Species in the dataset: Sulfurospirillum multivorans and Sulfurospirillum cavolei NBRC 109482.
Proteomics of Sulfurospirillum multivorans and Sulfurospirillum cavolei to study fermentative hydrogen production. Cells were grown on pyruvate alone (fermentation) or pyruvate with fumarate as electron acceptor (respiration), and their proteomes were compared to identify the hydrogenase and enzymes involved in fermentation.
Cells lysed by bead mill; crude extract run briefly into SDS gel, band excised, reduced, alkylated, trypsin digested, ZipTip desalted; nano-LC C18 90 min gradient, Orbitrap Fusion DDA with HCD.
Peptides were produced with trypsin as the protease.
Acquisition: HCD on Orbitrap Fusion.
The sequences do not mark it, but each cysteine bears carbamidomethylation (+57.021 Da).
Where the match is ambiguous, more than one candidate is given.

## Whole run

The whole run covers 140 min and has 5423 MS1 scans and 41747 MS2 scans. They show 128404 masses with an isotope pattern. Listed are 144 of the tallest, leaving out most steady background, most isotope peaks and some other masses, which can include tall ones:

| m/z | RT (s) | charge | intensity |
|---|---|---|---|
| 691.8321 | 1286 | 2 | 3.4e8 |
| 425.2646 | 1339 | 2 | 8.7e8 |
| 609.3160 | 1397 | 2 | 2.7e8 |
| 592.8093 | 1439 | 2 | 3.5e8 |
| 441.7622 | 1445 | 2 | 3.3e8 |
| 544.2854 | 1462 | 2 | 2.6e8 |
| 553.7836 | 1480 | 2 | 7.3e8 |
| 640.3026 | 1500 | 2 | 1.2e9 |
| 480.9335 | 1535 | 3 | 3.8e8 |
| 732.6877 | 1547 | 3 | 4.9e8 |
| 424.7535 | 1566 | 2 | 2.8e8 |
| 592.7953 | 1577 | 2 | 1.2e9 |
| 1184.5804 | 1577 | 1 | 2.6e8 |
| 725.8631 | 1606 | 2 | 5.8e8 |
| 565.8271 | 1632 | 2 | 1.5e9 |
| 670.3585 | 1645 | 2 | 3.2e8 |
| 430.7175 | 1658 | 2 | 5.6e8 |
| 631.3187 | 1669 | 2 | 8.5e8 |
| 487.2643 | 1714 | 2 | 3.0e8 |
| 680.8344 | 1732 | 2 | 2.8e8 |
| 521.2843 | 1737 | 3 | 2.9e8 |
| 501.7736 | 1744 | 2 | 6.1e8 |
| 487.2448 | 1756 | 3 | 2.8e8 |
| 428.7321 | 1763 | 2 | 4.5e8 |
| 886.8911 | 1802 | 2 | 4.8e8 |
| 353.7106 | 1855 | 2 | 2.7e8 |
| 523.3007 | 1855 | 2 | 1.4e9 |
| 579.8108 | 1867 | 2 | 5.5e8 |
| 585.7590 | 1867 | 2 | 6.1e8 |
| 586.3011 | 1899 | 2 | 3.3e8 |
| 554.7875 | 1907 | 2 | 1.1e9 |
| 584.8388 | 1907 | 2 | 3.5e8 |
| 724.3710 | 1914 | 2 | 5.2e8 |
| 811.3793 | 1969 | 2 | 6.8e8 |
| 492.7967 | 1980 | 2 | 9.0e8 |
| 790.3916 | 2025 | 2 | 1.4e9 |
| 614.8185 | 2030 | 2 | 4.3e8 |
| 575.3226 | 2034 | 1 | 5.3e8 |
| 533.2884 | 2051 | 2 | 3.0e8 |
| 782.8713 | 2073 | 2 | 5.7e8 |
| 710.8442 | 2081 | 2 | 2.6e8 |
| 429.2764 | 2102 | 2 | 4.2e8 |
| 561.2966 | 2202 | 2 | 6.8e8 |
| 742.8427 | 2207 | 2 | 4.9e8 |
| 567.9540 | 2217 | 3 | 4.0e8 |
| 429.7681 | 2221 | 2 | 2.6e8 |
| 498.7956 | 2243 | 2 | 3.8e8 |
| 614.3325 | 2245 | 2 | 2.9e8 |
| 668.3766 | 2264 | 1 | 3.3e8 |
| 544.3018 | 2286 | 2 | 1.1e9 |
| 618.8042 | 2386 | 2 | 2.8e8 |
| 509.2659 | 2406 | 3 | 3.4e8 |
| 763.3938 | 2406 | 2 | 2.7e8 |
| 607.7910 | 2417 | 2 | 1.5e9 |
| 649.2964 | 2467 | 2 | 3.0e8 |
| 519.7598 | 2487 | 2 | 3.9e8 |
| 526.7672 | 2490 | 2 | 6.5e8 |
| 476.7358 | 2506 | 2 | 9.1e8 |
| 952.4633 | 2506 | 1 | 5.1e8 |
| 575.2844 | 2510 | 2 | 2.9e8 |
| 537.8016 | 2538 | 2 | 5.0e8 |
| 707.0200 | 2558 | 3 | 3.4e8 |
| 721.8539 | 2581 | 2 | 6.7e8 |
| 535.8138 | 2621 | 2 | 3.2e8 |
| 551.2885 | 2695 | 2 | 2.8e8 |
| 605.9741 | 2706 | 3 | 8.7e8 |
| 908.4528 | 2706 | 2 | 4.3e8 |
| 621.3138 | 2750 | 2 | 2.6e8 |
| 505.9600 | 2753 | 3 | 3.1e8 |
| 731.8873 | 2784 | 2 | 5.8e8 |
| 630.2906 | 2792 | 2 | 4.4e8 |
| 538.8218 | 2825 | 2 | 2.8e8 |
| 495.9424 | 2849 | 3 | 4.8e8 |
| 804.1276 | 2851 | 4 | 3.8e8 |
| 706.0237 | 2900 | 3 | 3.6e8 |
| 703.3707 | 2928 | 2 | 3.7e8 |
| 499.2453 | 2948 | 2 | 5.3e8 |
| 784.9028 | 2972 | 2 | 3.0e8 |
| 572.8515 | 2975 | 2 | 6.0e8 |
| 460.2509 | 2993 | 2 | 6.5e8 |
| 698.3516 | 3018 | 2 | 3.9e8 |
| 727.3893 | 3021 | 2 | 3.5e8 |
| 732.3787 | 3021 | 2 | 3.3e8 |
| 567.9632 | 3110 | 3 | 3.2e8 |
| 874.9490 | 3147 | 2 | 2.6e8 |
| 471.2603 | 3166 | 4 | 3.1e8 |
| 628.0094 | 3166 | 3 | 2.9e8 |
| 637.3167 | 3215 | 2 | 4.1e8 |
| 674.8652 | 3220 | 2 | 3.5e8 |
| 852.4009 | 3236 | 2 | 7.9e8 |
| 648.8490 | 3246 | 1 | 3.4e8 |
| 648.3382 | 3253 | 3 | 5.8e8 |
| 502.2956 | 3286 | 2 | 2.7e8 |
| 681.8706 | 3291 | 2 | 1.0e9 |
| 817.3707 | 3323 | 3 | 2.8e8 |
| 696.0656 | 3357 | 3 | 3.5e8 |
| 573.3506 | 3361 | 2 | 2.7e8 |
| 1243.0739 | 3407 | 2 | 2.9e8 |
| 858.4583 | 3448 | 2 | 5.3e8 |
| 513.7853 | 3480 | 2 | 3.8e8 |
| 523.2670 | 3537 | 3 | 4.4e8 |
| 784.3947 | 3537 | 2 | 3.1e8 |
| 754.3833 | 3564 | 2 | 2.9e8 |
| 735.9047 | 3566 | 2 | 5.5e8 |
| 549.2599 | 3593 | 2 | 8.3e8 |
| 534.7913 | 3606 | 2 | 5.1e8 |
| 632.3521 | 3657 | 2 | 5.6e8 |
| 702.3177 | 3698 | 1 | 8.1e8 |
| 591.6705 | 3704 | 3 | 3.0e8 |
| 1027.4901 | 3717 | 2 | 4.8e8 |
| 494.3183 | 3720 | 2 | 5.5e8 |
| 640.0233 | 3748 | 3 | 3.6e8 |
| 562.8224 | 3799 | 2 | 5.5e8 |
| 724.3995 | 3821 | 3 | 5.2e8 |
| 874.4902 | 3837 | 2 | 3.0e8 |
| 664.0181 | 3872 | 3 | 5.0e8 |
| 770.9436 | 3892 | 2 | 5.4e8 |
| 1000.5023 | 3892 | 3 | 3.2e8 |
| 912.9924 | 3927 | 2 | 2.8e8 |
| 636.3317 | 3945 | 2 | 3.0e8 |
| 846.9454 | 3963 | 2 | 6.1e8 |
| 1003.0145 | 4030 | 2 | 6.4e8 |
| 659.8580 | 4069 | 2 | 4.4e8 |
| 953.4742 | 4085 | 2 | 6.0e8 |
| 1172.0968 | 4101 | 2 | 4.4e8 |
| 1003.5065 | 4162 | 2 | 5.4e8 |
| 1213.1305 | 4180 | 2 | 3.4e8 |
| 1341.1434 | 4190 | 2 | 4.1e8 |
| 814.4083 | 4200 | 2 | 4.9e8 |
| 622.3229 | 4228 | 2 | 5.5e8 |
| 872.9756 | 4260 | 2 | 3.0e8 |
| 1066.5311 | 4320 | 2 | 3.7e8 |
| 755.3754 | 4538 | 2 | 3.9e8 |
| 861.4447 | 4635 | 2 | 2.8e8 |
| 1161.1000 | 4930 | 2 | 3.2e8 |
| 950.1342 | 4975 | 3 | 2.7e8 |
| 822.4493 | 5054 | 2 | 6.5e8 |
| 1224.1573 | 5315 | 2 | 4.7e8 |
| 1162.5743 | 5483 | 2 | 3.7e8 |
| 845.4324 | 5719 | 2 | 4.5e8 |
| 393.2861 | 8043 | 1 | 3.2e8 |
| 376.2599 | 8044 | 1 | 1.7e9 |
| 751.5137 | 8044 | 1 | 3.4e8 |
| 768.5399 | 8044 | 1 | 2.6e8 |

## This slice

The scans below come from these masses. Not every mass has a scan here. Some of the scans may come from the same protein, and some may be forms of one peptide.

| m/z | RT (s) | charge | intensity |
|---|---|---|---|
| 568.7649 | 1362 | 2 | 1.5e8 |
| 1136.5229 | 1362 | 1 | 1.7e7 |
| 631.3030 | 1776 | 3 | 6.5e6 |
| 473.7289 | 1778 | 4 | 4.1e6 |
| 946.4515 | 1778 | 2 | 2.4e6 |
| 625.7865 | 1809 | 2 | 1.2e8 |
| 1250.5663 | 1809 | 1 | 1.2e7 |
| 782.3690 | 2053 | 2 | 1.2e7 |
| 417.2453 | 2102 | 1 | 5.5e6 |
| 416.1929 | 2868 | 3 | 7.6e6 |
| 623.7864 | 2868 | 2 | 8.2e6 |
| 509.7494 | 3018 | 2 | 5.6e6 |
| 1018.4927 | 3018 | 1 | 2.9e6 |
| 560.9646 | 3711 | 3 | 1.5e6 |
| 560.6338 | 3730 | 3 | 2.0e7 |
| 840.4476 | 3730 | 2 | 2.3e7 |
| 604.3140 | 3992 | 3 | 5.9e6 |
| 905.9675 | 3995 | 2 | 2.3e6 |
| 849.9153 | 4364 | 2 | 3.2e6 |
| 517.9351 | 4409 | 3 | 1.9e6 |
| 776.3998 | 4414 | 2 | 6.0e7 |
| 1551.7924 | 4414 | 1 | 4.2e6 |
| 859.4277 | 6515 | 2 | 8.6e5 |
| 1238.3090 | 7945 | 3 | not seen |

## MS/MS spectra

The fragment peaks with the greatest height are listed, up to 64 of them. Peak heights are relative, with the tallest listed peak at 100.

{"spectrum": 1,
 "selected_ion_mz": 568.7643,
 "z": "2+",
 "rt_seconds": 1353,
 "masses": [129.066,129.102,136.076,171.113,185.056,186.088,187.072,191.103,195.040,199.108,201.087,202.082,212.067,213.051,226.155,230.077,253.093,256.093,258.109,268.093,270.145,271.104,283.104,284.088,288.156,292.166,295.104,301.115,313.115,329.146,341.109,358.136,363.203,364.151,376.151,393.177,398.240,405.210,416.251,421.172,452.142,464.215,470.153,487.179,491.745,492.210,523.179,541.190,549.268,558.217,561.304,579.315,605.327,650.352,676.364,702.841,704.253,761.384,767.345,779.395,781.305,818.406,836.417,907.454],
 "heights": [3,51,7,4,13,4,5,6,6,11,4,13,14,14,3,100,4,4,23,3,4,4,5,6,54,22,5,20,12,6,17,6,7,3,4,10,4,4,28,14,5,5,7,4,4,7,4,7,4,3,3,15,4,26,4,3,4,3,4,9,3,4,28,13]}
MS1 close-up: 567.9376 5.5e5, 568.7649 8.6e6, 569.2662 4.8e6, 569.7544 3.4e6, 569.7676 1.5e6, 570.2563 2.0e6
Rank 1: DNAGEAYKPTA (confidence 0.99)
Protein: Fumarate reductase cytochrome b subunit (frdC, A0AA86AJF0)
Annotated peaks: 191.10: y2, 288.16: y3, 416.25: y4, 579.32: y5, 650.35: y6, 779.40: y7, 836.42: y8, 907.45: y9, 230.08: b2, 301.12: b3, 358.14: b4, 487.18: b5, 558.22: b6, 270.15: y3-H2O, 398.24: y4-H2O, 561.30: y5-H2O, 761.38: y7-H2O, 818.41: y8-H2O, 212.07: b2-H2O, 213.05: b2-NH3, 283.10: b3-H2O, 284.09: b3-NH3, 341.11: b4-NH3, 470.15: b5-NH3, 541.19: b6-NH3, 704.25: b7-NH3, 202.08: a2, 129.07: int AG, 171.11: int PT-CO, 186.09: int NA, 187.07: int GE, 199.11: int PT, 201.09: int EA, 226.16: int KP, 258.11: int AGE, 292.17: int YK, 329.15: int AGEA, 363.20: int AYK, 364.15: int EAY, 421.17: int GEAY, 136.08: imm. Y

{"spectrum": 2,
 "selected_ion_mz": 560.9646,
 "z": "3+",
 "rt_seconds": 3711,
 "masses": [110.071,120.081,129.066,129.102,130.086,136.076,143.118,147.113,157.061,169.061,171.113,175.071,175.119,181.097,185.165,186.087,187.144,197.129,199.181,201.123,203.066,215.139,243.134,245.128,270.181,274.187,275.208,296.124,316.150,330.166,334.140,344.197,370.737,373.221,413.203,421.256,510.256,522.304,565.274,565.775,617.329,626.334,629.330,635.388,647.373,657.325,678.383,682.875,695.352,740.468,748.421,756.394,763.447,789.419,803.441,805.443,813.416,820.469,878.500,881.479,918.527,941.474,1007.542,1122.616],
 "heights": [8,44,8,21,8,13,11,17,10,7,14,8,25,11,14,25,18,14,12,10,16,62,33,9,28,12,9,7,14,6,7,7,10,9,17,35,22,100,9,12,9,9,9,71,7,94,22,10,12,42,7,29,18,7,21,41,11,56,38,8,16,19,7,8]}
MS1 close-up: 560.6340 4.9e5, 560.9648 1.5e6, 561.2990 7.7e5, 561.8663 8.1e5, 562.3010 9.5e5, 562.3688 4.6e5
Rank 1: SDLLEGFLGTSVEGKK via the M+1 peak (confidence 0.90)
Protein: Fumarate reductase cytochrome b subunit (frdC, A0AA86AJF0)
Annotated peaks: 147.11: y1, 275.21: y2, 647.37: y6, 748.42: y7, 805.44: y8, 918.53: y9, 1122.62: y11, 626.33: y12^2, 682.88: y13^2, 203.07: b2, 316.15: b3, 129.10: y1-H2O, 130.09: y1-NH3, 617.33: y12-H2O^2, 175.07: a2, 120.08: imm. F

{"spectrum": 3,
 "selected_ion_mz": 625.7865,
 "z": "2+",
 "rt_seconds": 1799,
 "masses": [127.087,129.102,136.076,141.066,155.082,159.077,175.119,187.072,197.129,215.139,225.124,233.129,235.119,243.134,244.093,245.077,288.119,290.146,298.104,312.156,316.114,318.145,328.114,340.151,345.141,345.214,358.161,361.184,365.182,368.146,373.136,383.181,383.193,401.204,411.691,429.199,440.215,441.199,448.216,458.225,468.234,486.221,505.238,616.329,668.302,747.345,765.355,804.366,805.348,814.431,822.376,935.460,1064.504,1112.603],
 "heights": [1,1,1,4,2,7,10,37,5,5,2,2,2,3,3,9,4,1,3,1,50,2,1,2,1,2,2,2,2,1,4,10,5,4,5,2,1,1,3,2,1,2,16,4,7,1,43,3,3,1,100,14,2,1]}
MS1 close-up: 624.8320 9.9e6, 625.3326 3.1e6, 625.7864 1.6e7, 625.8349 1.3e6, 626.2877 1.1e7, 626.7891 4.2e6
Rank 1: ADEIGPYGSADR (confidence 0.99)
Protein: Fumarate reductase cytochrome b subunit (frdC, A0AA86AJF0)
Annotated peaks: 175.12: y1, 290.15: y2, 361.18: y3, 448.22: y4, 505.24: y5, 668.30: y6, 765.36: y7, 383.18: y7^2, 822.38: y8, 411.69: y8^2, 935.46: y9, 468.23: y9^2, 1064.50: y10, 187.07: b2, 316.11: b3, 429.20: b4, 486.22: b5, 747.35: y7-H2O, 804.37: y8-H2O, 805.35: y8-NH3, 298.10: b3-H2O, 159.08: a2, 288.12: a3, 401.20: a4, 458.23: a5, 127.09: int GP-CO, 155.08: int GP, 215.14: int EI-CO, 225.12: int EI-H2O, 243.13: int EI, 245.08: int DE, 318.15: int GPY, 340.15: int DEI-H2O, 358.16: int DEI, 136.08: imm. Y

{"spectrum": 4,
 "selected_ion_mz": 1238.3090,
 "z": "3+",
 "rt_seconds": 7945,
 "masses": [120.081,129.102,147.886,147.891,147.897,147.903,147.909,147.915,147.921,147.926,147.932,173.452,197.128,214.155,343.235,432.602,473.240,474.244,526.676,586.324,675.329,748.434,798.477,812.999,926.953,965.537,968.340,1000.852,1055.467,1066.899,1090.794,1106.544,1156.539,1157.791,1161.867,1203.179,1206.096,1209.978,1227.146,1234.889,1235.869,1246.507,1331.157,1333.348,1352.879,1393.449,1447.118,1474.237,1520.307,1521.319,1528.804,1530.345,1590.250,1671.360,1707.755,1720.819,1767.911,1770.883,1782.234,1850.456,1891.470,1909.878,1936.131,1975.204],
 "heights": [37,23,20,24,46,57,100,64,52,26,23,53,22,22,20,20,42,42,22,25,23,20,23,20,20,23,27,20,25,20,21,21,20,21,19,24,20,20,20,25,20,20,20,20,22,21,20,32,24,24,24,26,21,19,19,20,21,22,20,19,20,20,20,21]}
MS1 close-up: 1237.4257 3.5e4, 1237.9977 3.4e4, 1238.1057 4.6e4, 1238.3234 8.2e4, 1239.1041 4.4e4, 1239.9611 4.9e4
Rank 1: no confident match

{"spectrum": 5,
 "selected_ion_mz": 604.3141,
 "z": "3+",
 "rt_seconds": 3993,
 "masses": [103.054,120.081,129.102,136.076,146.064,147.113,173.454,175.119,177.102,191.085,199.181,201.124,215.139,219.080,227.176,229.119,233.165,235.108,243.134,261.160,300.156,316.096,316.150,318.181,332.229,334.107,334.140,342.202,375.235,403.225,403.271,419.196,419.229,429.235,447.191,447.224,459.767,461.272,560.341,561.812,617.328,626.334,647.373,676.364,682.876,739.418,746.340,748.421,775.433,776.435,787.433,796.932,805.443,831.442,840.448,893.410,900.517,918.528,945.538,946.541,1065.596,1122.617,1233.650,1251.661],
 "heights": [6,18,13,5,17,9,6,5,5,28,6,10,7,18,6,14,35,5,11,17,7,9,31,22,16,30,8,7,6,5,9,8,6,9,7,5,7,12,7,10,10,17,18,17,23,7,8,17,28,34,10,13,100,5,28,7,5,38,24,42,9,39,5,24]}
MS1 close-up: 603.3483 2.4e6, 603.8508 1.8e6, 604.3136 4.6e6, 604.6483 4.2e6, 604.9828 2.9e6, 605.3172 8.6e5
Rank 1: MSDLLEGFLGTSVEGKK (confidence 0.99)
Protein: Fumarate reductase cytochrome b subunit (frdC, A0AA86AJF0)
Annotated peaks: 147.11: y1, 332.23: y3, 461.27: y4, 560.34: y5, 647.37: y6, 748.42: y7, 805.44: y8, 403.23: y8^2, 918.53: y9, 459.77: y9^2, 1065.60: y10, 1122.62: y11, 561.81: y11^2, 1251.66: y12, 626.33: y12^2, 682.88: y13^2, 739.42: y14^2, 796.93: y15^2, 840.45: y16^2, 219.08: b2, 334.11: b3, 447.19: b4, 746.34: b7, 893.41: b8, 129.10: y1-H2O, 787.43: y8-H2O, 900.52: y9-H2O, 1233.65: y12-H2O, 617.33: y12-H2O^2, 831.44: y16-H2O^2, 316.10: b3-H2O, 191.09: a2, 419.20: a4, 199.18: int LL-CO, 201.12: int DL-CO, 215.14: int LE-CO, 227.18: int LL, 229.12: int DL, 243.13: int LE, 300.16: int LEG, 316.15: int SDL, 334.14: int EGF, 342.20: int DLL, 419.23: int FLGT, 429.24: int SDLL, 447.22: int LEGF, 120.08: imm. F
Probably mixed in: FLGIVSVDSLR, charge 2, m/z 603.35; its peaks: 175.12: y1, 261.16: b2, 318.18: b3, 375.24: y3, 676.36: y6, 775.43: y7, 945.54: y9

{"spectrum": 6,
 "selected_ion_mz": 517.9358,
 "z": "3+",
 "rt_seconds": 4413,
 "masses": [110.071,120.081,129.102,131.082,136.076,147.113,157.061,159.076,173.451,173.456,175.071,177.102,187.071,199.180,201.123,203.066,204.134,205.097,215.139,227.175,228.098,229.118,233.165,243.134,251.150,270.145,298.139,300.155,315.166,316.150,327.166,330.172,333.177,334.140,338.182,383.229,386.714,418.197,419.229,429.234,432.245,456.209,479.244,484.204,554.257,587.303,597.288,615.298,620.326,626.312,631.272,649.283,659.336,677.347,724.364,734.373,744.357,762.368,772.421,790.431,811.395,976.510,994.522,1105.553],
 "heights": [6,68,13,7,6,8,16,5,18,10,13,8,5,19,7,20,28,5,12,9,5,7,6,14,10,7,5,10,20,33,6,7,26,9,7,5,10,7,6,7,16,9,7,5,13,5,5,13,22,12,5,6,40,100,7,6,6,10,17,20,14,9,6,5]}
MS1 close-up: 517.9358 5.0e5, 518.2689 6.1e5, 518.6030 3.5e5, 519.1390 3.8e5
Rank 1: SDLLEGFLGTSVEGK (confidence 0.99)
Protein: Fumarate reductase cytochrome b subunit (frdC, A0AA86AJF0)
Annotated peaks: 147.11: y1, 204.13: y2, 333.18: y3, 432.25: y4, 620.33: y6, 677.35: y7, 790.43: y8, 994.52: y10, 203.07: b2, 316.15: b3, 429.23: b4, 615.30: b6, 762.37: b7, 129.10: y1-H2O, 315.17: y3-H2O, 659.34: y7-H2O, 330.17: y7-H2O^2, 772.42: y8-H2O, 386.71: y8-H2O^2, 976.51: y10-H2O, 1105.55: y11-H2O, 724.36: y14-NH3^2, 298.14: b3-H2O, 597.29: b6-H2O, 744.36: b7-H2O, 175.07: a2, 587.30: a6, 734.37: a7, 131.08: int GT-CO, 159.08: int GT, 177.10: int GF-CO, 187.07: int EG, 199.18: int LL-CO, 201.12: int DL-CO, 205.10: int GF, 215.14: int LE-CO, 227.18: int LL, 229.12: int DL, 243.13: int LE, 300.16: int LEG, 334.14: int EGF, 419.23: int FLGT, 120.08: imm. F

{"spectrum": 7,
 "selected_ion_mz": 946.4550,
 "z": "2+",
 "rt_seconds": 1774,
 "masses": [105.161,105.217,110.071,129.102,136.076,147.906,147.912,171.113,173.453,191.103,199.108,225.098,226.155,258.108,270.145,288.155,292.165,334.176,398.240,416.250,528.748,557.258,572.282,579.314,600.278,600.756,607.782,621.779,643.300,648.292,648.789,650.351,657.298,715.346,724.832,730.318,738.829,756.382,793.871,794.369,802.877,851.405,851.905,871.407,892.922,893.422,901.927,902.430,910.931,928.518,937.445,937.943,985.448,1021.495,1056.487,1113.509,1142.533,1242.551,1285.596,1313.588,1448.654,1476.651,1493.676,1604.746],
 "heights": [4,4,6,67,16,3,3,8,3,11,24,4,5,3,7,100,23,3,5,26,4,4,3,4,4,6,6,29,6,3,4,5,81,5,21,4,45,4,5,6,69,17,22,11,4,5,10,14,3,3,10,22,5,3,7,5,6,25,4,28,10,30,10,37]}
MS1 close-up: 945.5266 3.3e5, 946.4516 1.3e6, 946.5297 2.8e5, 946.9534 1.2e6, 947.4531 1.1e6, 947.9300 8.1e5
Compared with scan 1, this peptide measures about 755.38 Da heavier. Shared peaks include scan 1's y2, y3, y4, y5 and y6. Moved by the same mass: that scan's b2 to 985.45 (b8 here), b3 to 1056.49 (b9 here), b4 to 1113.51 (b10 here), b5 to 1242.55 (b11 here), b6 to 1313.59 (b12 here).
Rank 1: IGYEHRDNAGEAYKPTA (confidence 0.99)
Protein: Fumarate reductase cytochrome b subunit (frdC, A0AA86AJF0)
Annotated peaks: 191.10: y2, 288.16: y3, 416.25: y4, 579.31: y5, 650.35: y6, 1021.50: y10, 715.35: y13^2, 171.11: b2, 334.18: b3, 600.28: b5, 756.38: b6, 871.41: b7, 985.45: b8, 1056.49: b9, 528.75: b9^2, 1113.51: b10, 557.26: b10^2, 1242.55: b11, 621.78: b11^2, 1313.59: b12, 657.30: b12^2, 1476.65: b13, 738.83: b13^2, 1604.75: b14, 802.88: b14^2, 851.41: b15^2, 901.93: b16^2, 270.15: y3-H2O, 398.24: y4-H2O, 648.29: b12-H2O^2, 648.79: b12-NH3^2, 730.32: b13-NH3^2, 793.87: b14-H2O^2, 794.37: b14-NH3^2, 892.92: b16-H2O^2, 893.42: b16-NH3^2, 572.28: a5, 1285.60: a12, 1448.65: a13, 937.45: p-H2O^2, 937.94: p-NH3^2, 199.11: int PT, 226.16: int KP, 258.11: int AGE, 292.17: int YK, 110.07: imm. H, 136.08: imm. Y, 851.91: b15^2+i, 902.43: b16^2+i

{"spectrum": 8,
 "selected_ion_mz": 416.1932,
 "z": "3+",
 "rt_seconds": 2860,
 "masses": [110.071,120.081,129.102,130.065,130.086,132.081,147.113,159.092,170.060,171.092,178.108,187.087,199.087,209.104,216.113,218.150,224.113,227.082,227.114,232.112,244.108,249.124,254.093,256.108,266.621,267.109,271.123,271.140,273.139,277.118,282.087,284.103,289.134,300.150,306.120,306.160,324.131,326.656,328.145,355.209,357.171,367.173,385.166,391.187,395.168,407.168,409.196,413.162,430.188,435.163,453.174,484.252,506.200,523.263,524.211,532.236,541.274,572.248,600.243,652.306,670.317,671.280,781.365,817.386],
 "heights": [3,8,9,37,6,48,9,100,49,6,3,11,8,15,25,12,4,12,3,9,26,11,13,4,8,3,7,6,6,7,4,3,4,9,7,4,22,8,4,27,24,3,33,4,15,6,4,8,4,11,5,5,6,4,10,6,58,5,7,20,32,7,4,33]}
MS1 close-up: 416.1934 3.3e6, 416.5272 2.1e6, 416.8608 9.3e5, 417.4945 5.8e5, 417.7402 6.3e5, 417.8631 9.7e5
Rank 1: WGWFEGEHAK (confidence 0.99)
Protein: Fumarate reductase cytochrome b subunit (frdC, A0AA86AJF0)
Annotated peaks: 147.11: y1, 218.15: y2, 355.21: y3, 178.11: y3^2, 484.25: y4, 541.27: y5, 271.14: y5^2, 670.32: y6, 817.39: y7, 409.20: y7^2, 244.11: b2, 430.19: b3, 129.10: y1-H2O, 130.09: y1-NH3, 523.26: y5-H2O, 652.31: y6-H2O, 326.66: y6-H2O^2, 216.11: a2, 209.10: int HA, 249.12: int FE-CO, 267.11: int EH, 277.12: int FE, 306.12: int GEH-H2O, 324.13: int GEH, 395.17: int GEHA, 453.17: int EGEH, 110.07: imm. H, 120.08: imm. F, 159.09: imm. W

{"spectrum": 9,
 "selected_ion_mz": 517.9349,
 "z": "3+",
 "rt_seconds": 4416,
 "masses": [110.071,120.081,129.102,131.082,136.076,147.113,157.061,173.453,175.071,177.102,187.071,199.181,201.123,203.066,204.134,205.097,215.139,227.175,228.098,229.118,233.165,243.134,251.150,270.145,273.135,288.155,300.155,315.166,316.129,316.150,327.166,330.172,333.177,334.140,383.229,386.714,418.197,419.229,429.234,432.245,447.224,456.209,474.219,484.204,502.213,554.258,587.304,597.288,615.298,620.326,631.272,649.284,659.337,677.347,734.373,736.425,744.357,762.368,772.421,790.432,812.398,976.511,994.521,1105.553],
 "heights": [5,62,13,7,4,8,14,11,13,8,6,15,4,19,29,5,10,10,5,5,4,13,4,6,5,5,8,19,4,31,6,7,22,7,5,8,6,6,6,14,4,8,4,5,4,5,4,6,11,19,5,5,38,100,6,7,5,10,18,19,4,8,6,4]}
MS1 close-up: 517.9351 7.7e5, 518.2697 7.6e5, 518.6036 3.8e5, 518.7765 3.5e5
The same precursor as scan 6 and at about the same time. Shared peaks include scan 6's y1, y2, y3, y4, y6, y7, y8 and y10.
Rank 1: SDLLEGFLGTSVEGK (confidence 0.99)
Protein: Fumarate reductase cytochrome b subunit (frdC, A0AA86AJF0)
Annotated peaks: 147.11: y1, 204.13: y2, 333.18: y3, 432.25: y4, 620.33: y6, 677.35: y7, 790.43: y8, 994.52: y10, 203.07: b2, 316.15: b3, 429.23: b4, 615.30: b6, 762.37: b7, 129.10: y1-H2O, 315.17: y3-H2O, 659.34: y7-H2O, 330.17: y7-H2O^2, 772.42: y8-H2O, 386.71: y8-H2O^2, 976.51: y10-H2O, 1105.55: y11-H2O, 597.29: b6-H2O, 744.36: b7-H2O, 175.07: a2, 288.16: a3, 587.30: a6, 734.37: a7, 177.10: int GF-CO, 187.07: int EG, 199.18: int LL-CO, 201.12: int DL-CO, 205.10: int GF, 215.14: int LE-CO, 227.18: int LL, 229.12: int DL, 243.13: int LE, 300.16: int LEG, 316.13: int EGF-H2O, 334.14: int EGF, 419.23: int FLGT, 447.22: int LEGF, 120.08: imm. F

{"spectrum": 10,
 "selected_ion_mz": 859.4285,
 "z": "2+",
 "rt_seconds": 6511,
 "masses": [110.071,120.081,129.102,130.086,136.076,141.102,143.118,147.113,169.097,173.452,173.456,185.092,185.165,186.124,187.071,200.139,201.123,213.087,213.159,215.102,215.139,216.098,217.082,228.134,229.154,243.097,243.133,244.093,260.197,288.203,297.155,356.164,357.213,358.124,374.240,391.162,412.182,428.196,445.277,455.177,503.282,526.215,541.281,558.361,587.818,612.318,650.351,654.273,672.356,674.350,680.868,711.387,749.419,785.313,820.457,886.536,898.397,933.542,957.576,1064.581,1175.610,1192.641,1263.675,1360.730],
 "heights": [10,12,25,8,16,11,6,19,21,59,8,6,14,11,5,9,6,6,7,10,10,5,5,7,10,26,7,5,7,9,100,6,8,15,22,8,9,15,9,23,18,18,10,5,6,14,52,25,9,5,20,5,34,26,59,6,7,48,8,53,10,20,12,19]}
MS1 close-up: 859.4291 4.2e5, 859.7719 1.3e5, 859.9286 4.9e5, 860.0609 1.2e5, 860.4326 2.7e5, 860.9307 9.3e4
Rank 1: unidentified

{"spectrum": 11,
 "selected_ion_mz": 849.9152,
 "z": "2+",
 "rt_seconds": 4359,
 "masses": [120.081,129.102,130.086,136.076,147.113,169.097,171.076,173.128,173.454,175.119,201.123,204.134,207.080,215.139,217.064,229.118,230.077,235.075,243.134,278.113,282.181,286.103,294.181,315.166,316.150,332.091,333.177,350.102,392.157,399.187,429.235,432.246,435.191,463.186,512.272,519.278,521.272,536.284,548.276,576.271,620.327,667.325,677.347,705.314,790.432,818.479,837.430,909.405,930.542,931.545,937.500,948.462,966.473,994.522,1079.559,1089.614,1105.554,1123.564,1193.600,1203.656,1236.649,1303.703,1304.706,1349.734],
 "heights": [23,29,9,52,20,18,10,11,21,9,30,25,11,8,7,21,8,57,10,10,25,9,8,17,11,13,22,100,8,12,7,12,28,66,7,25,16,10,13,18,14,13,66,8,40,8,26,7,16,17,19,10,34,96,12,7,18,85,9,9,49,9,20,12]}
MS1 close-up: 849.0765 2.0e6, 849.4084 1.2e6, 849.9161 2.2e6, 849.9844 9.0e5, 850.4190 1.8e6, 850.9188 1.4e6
Relative to scan 6, the neutral mass is about 147.03 Da heavier. The peaks in common include scan 6's y1, y2, y3, y4, y6, y7, y8 and y10. Moved by the same mass: that scan's b2 to 350.10 (b3 here), b3 to 463.19 (b4 here), b4 to 576.27 (b5 here), b7 to 909.41 (b8 here).
Rank 1: M(+15.99)SDLLEGFLGTSVEGK (confidence 0.99)
Protein: Fumarate reductase cytochrome b subunit (frdC, A0AA86AJF0)
Annotated peaks: 147.11: y1, 204.13: y2, 333.18: y3, 432.25: y4, 519.28: y5, 620.33: y6, 677.35: y7, 790.43: y8, 937.50: y9, 994.52: y10, 1123.56: y11, 1236.65: y12, 1349.73: y13, 235.08: b2, 350.10: b3, 463.19: b4, 576.27: b5, 705.31: b6, 909.41: b8, 129.10: y1-H2O, 130.09: y1-NH3, 315.17: y3-H2O, 316.15: y3-NH3, 1105.55: y11-H2O, 171.08: b2-CH4SO, 217.06: b2-H2O, 286.10: b3-CH4SO, 332.09: b3-H2O, 399.19: b4-CH4SO, 512.27: b5-CH4SO, 207.08: a2, 435.19: a4, 548.28: a5, 201.12: int DL-CO, 215.14: int LE-CO, 229.12: int DL, 243.13: int LE, 429.24: int SDLL, 120.08: imm. F

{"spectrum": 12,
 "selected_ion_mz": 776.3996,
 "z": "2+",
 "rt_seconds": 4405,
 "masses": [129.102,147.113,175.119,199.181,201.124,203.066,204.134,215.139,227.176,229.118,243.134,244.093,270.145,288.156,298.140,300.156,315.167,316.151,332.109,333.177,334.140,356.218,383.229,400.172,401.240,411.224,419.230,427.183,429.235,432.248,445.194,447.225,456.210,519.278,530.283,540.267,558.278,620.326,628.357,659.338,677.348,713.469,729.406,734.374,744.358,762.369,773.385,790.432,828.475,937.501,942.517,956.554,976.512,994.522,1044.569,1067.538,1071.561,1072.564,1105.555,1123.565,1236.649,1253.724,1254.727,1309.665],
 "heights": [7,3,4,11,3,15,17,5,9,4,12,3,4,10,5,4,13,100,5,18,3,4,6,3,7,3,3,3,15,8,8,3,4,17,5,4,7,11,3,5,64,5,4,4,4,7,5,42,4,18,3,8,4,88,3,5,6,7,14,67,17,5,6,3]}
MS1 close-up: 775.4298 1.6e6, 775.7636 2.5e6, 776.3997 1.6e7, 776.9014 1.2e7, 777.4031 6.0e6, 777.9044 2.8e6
Same neutral mass as scan 6, in a different charge state and at about the same time. Recurring here: that scan's y1, y2, y3, y4, y6, y7, y8 and y10.
Rank 1: SDLLEGFLGTSVEGK (confidence 0.99)
Protein: Fumarate reductase cytochrome b subunit (frdC, A0AA86AJF0)
Annotated peaks: 147.11: y1, 204.13: y2, 333.18: y3, 432.25: y4, 519.28: y5, 620.33: y6, 677.35: y7, 790.43: y8, 937.50: y9, 994.52: y10, 1123.57: y11, 1236.65: y12, 203.07: b2, 316.15: b3, 429.24: b4, 558.28: b5, 762.37: b7, 129.10: y1-H2O, 315.17: y3-H2O, 659.34: y7-H2O, 976.51: y10-H2O, 1105.56: y11-H2O, 298.14: b3-H2O, 411.22: b4-H2O, 540.27: b5-H2O, 744.36: b7-H2O, 288.16: a3, 401.24: a4, 530.28: a5, 734.37: a7, 199.18: int LL-CO, 201.12: int DL-CO, 215.14: int LE-CO, 227.18: int LL, 229.12: int DL, 243.13: int LE, 300.16: int LEG, 334.14: int EGF, 356.22: int LLE, 419.23: int FLGT, 447.23: int LEGF
Probably mixed in: RFQPVTVNEPSINEALQILR, charge 3, m/z 775.43; its peaks: 175.12: y1, 628.36: b5, 713.47: y6, 729.41: b6, 828.48: b7, 942.52: b8, 956.55: y8, 1071.56: b9, 1253.72: y11

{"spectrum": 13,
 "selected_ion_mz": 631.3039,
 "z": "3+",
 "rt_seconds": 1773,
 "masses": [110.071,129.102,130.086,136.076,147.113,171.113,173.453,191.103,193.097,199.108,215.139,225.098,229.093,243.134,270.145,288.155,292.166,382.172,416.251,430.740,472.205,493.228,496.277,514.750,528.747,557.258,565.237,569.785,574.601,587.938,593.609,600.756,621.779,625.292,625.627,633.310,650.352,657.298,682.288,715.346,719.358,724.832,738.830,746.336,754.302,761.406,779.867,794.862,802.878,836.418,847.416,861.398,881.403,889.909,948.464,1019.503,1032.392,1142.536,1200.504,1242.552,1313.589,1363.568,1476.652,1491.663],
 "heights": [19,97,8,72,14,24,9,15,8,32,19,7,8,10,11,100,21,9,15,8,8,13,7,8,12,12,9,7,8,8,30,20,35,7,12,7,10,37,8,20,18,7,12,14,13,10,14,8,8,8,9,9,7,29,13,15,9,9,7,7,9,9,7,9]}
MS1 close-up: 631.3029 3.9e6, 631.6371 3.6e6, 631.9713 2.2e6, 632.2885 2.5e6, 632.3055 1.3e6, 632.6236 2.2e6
Same neutral mass as scan 7, in a different charge state and at about the same time. Shared peaks include that scan's b13, b13^2, b14^2, y2, y3, y4, y6 and y13^2.
Rank 1: IGYEHRDNAGEAYKPTA (confidence 0.99)
Protein: Fumarate reductase cytochrome b subunit (frdC, A0AA86AJF0)
Annotated peaks: 191.10: y2, 288.16: y3, 416.25: y4, 650.35: y6, 836.42: y8, 715.35: y13^2, 779.87: y14^2, 861.40: y15^2, 574.60: y15^3, 889.91: y16^2, 593.61: y16^3, 171.11: b2, 493.23: b8^2, 528.75: b9^2, 557.26: b10^2, 1242.55: b11, 621.78: b11^2, 1313.59: b12, 657.30: b12^2, 1476.65: b13, 738.83: b13^2, 802.88: b14^2, 270.15: y3-H2O, 881.40: y16-NH3^2, 625.63: p-NH3^3, 199.11: int PT, 292.17: int YK, 110.07: imm. H, 136.08: imm. Y

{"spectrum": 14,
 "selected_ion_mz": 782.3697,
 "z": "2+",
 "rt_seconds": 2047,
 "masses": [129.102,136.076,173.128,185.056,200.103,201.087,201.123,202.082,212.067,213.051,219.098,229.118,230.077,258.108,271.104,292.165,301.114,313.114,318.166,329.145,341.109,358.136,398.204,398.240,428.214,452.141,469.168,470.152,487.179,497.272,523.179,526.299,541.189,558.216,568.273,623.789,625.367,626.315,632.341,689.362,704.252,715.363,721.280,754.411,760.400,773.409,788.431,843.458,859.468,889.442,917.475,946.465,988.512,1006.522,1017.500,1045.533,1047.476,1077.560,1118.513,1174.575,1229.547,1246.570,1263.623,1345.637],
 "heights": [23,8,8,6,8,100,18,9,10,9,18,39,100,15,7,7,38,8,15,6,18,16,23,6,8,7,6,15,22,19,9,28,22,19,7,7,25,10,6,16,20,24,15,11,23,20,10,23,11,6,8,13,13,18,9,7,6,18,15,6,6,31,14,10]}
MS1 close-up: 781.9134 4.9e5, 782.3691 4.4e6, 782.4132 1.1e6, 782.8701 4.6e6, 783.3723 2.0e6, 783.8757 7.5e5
Against scan 1, this peptide measures about 427.21 Da heavier. Recurring here: that scan's b2, b3, b4, b5 and b6. Shifted by that mass: scan 1's y3 to 715.36 (y7 here), y4 to 843.46 (y8 here), y5 to 1006.52 (y9 here), y6 to 1077.56 (y10 here), y8 to 1263.62 (y12 here).
Rank 1: DNAGEAYKPTAQVEA (confidence 0.99)
Protein: Fumarate reductase cytochrome b subunit (frdC, A0AA86AJF0)
Annotated peaks: 219.10: y2, 318.17: y3, 715.36: y7, 843.46: y8, 1006.52: y9, 1077.56: y10, 1263.62: y12, 230.08: b2, 301.11: b3, 358.14: b4, 487.18: b5, 558.22: b6, 721.28: b7, 1047.48: b10, 1118.51: b11, 1246.57: b12, 623.79: b12^2, 1345.64: b13, 201.09: y2-H2O, 428.21: y4-H2O, 988.51: y9-H2O, 212.07: b2-H2O, 213.05: b2-NH3, 341.11: b4-NH3, 469.17: b5-H2O, 470.15: b5-NH3, 541.19: b6-NH3, 704.25: b7-NH3, 1229.55: b12-NH3, 202.08: a2, 200.10: int AQ, 201.12: int VE-CO, 229.12: int VE, 258.11: int AGE, 292.17: int YK, 329.15: int AGEA, 398.20: int PTAQ, 398.24: int KPTA, 497.27: int PTAQV, 626.32: int PTAQVE, 136.08: imm. Y

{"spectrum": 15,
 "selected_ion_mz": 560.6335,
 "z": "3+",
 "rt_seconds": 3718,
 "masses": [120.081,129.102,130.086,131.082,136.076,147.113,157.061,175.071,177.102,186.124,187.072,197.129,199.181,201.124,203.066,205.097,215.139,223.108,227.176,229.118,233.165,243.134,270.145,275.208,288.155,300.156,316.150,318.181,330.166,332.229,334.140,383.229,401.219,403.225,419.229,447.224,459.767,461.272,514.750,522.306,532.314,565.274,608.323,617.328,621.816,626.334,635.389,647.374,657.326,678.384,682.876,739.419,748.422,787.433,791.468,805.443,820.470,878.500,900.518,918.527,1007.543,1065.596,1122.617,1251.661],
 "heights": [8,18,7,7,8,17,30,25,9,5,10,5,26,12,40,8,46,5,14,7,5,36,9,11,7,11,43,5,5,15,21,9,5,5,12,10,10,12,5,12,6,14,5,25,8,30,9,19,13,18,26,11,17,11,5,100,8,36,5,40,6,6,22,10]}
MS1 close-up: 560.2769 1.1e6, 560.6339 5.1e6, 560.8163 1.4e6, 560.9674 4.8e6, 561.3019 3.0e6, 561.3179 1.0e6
Against scan 6, the neutral mass is about 128.09 Da heavier. The peaks in common include scan 6's b2, b3 and y1. Moved by the same mass: that scan's y2 to 332.23 (y3 here), y3 to 461.27 (y4 here), y6 to 748.42 (y7 here), y7 to 805.44 (y8 here), y8 to 918.53 (y9 here).
Rank 1: SDLLEGFLGTSVEGKK (confidence 0.99)
Protein: Fumarate reductase cytochrome b subunit (frdC, A0AA86AJF0)
Annotated peaks: 147.11: y1, 275.21: y2, 332.23: y3, 461.27: y4, 647.37: y6, 748.42: y7, 805.44: y8, 403.23: y8^2, 918.53: y9, 459.77: y9^2, 1065.60: y10, 1122.62: y11, 1251.66: y12, 626.33: y12^2, 682.88: y13^2, 739.42: y14^2, 203.07: b2, 316.15: b3, 129.10: y1-H2O, 130.09: y1-NH3, 787.43: y8-H2O, 900.52: y9-H2O, 617.33: y12-H2O^2, 175.07: a2, 288.16: a3, 177.10: int GF-CO, 186.12: int GK, 187.07: int EG, 199.18: int LL-CO, 201.12: int DL-CO, 205.10: int GF, 215.14: int LE-CO, 227.18: int LL, 229.12: int DL, 243.13: int LE, 300.16: int LEG, 318.18: int GFL, 334.14: int EGF, 419.23: int FLGT, 447.22: int LEGF, 120.08: imm. F

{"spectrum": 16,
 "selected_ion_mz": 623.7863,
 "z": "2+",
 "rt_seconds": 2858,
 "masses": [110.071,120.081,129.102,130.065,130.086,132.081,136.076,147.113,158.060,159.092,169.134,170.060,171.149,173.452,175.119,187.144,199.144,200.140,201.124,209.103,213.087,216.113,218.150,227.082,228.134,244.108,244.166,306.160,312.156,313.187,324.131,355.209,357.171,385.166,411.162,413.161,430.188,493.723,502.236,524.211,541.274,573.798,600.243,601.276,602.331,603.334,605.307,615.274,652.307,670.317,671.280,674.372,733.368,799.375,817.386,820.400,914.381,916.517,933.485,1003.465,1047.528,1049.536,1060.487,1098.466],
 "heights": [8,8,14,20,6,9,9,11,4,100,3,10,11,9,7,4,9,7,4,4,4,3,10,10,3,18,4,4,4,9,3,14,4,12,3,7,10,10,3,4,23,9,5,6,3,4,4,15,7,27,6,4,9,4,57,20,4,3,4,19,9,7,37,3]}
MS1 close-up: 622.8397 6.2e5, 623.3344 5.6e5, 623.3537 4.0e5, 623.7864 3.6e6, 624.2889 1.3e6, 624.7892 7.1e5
The same neutral mass as scan 8, at another charge and at about the same time. Shared peaks include that scan's b2, b3, y1, y2, y3, y5, y6 and y7.
Rank 1: WGWFEGEHAK (confidence 0.99)
Protein: Fumarate reductase cytochrome b subunit (frdC, A0AA86AJF0)
Annotated peaks: 147.11: y1, 218.15: y2, 355.21: y3, 541.27: y5, 670.32: y6, 817.39: y7, 1003.47: y8, 502.24: y8^2, 1060.49: y9, 244.11: b2, 430.19: b3, 129.10: y1-H2O, 130.09: y1-NH3, 200.14: y2-H2O, 201.12: y2-NH3, 652.31: y6-H2O, 799.38: y7-H2O, 493.72: y8-NH3^2, 216.11: a2, 615.27: p-NH3^2, 209.10: int HA, 324.13: int GEH, 110.07: imm. H, 120.08: imm. F, 159.09: imm. W
Probably mixed in: VVNLSGAGMLER, charge 2, m/z 623.33; its peaks: 175.12: y1, 199.14: b2, 313.19: b3, 605.31: y5, 733.37: y7, 820.40: y8, 933.49: y9, 1047.53: y10

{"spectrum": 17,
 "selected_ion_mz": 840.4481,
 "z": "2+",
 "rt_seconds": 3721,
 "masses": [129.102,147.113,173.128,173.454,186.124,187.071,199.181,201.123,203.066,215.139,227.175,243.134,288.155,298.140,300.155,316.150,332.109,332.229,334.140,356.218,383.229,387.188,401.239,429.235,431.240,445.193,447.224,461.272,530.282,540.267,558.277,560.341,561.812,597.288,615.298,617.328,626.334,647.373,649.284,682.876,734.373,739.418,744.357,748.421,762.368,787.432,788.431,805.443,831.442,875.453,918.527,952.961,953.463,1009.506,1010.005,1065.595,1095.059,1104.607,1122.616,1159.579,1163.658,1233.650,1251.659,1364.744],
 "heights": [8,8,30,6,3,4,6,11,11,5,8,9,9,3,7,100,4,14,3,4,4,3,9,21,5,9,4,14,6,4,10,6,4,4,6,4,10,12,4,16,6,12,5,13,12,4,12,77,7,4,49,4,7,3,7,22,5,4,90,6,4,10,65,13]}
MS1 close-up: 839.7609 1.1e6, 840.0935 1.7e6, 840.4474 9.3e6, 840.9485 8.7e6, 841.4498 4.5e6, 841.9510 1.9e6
The same neutral mass as scan 15, in a different charge state and at about the same time. The peaks in common include that scan's y8, y9, y10, y11, y12, y12^2, y13^2 and y14^2.
Rank 1: SDLLEGFLGTSVEGKK (confidence 0.99)
Protein: Fumarate reductase cytochrome b subunit (frdC, A0AA86AJF0)
Annotated peaks: 147.11: y1, 332.23: y3, 461.27: y4, 560.34: y5, 647.37: y6, 748.42: y7, 805.44: y8, 918.53: y9, 1065.60: y10, 1122.62: y11, 561.81: y11^2, 1251.66: y12, 626.33: y12^2, 1364.74: y13, 682.88: y13^2, 739.42: y14^2, 203.07: b2, 316.15: b3, 429.24: b4, 558.28: b5, 615.30: b6, 762.37: b7, 875.45: b8, 129.10: y1-H2O, 787.43: y8-H2O, 1104.61: y11-H2O, 1233.65: y12-H2O, 617.33: y12-H2O^2, 298.14: b3-H2O, 540.27: b5-H2O, 597.29: b6-H2O, 744.36: b7-H2O, 288.16: a3, 401.24: a4, 530.28: a5, 734.37: a7, 831.44: p-H2O^2, 186.12: int GK, 187.07: int EG, 199.18: int LL-CO, 215.14: int LE-CO, 227.18: int LL, 243.13: int LE, 300.16: int LEG, 334.14: int EGF, 356.22: int LLE, 447.22: int LEGF

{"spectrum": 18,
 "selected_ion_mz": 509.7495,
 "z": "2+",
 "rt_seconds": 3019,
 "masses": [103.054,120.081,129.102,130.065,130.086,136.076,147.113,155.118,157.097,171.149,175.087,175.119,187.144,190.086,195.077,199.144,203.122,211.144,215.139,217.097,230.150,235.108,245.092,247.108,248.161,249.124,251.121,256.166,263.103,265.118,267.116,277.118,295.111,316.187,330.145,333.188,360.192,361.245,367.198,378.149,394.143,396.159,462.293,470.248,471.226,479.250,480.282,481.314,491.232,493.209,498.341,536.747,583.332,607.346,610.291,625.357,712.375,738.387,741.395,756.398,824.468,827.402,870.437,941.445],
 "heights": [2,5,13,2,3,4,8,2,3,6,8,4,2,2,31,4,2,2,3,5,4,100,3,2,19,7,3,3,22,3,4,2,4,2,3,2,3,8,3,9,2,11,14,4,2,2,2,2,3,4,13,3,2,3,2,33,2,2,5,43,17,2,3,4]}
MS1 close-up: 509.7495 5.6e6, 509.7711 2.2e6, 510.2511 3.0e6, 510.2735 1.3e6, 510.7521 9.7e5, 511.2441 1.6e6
Rank 1: DFMYTITK (confidence 0.99)
Protein: Fumarate reductase cytochrome b subunit (frdC, A0AA86AJF0)
Annotated peaks: 147.11: y1, 248.16: y2, 361.25: y3, 462.29: y4, 625.36: y5, 756.40: y6, 263.10: b2, 394.14: b3, 129.10: y1-H2O, 130.09: y1-NH3, 230.15: y2-H2O, 607.35: y5-H2O, 738.39: y6-H2O, 245.09: b2-H2O, 235.11: a2, 187.14: int TI-CO, 215.14: int TI, 247.11: int YT-H2O, 265.12: int YT, 267.12: int MY-CO, 295.11: int MY, 316.19: int TIT, 378.15: int MYT-H2O, 396.16: int MYT, 479.25: int YTIT, 120.08: imm. F, 136.08: imm. Y

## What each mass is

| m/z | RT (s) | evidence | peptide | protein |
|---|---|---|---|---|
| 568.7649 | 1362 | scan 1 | DNAGEAYKPTA | frdC |
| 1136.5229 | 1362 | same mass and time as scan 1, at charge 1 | DNAGEAYKPTA | frdC |
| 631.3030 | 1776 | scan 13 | IGYEHRDNAGEAYKPTA | frdC |
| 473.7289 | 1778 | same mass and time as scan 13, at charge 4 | IGYEHRDNAGEAYKPTA | frdC |
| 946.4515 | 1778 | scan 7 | IGYEHRDNAGEAYKPTA | frdC |
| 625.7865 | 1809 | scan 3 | ADEIGPYGSADR | frdC |
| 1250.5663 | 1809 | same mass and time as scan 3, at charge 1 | ADEIGPYGSADR | frdC |
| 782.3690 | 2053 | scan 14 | DNAGEAYKPTAQVEA | frdC |
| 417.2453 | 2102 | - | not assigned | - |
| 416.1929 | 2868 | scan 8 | WGWFEGEHAK | frdC |
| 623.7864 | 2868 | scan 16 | WGWFEGEHAK | frdC |
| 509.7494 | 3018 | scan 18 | DFMYTITK | frdC |
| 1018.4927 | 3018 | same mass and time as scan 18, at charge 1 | DFMYTITK | frdC |
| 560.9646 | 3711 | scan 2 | SDLLEGFLGTSVEGKK via the M+1 peak | frdC |
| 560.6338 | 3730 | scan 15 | SDLLEGFLGTSVEGKK | frdC |
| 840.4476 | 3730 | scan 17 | SDLLEGFLGTSVEGKK | frdC |
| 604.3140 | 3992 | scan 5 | MSDLLEGFLGTSVEGKK | frdC |
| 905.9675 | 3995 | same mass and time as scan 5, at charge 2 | MSDLLEGFLGTSVEGKK | frdC |
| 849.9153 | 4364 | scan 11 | M(+15.99)SDLLEGFLGTSVEGK | frdC |
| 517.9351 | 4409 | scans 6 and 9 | SDLLEGFLGTSVEGK | frdC |
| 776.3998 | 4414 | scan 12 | SDLLEGFLGTSVEGK | frdC |
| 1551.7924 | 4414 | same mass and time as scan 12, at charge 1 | SDLLEGFLGTSVEGK | frdC |
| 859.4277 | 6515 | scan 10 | not assigned | - |
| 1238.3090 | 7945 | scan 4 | not assigned | - |

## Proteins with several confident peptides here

- Scans 1, 2, 3, 5, 6, 7, 8, 9, 11, 12, 13, 14, 15, 16, 17 and 18: 10 peptides of Fumarate reductase cytochrome b subunit (frdC, A0AA86AJF0). These scans cover residues 1-17, 54-61, 149-160, 192-201 and 232-252 of its 260 residues.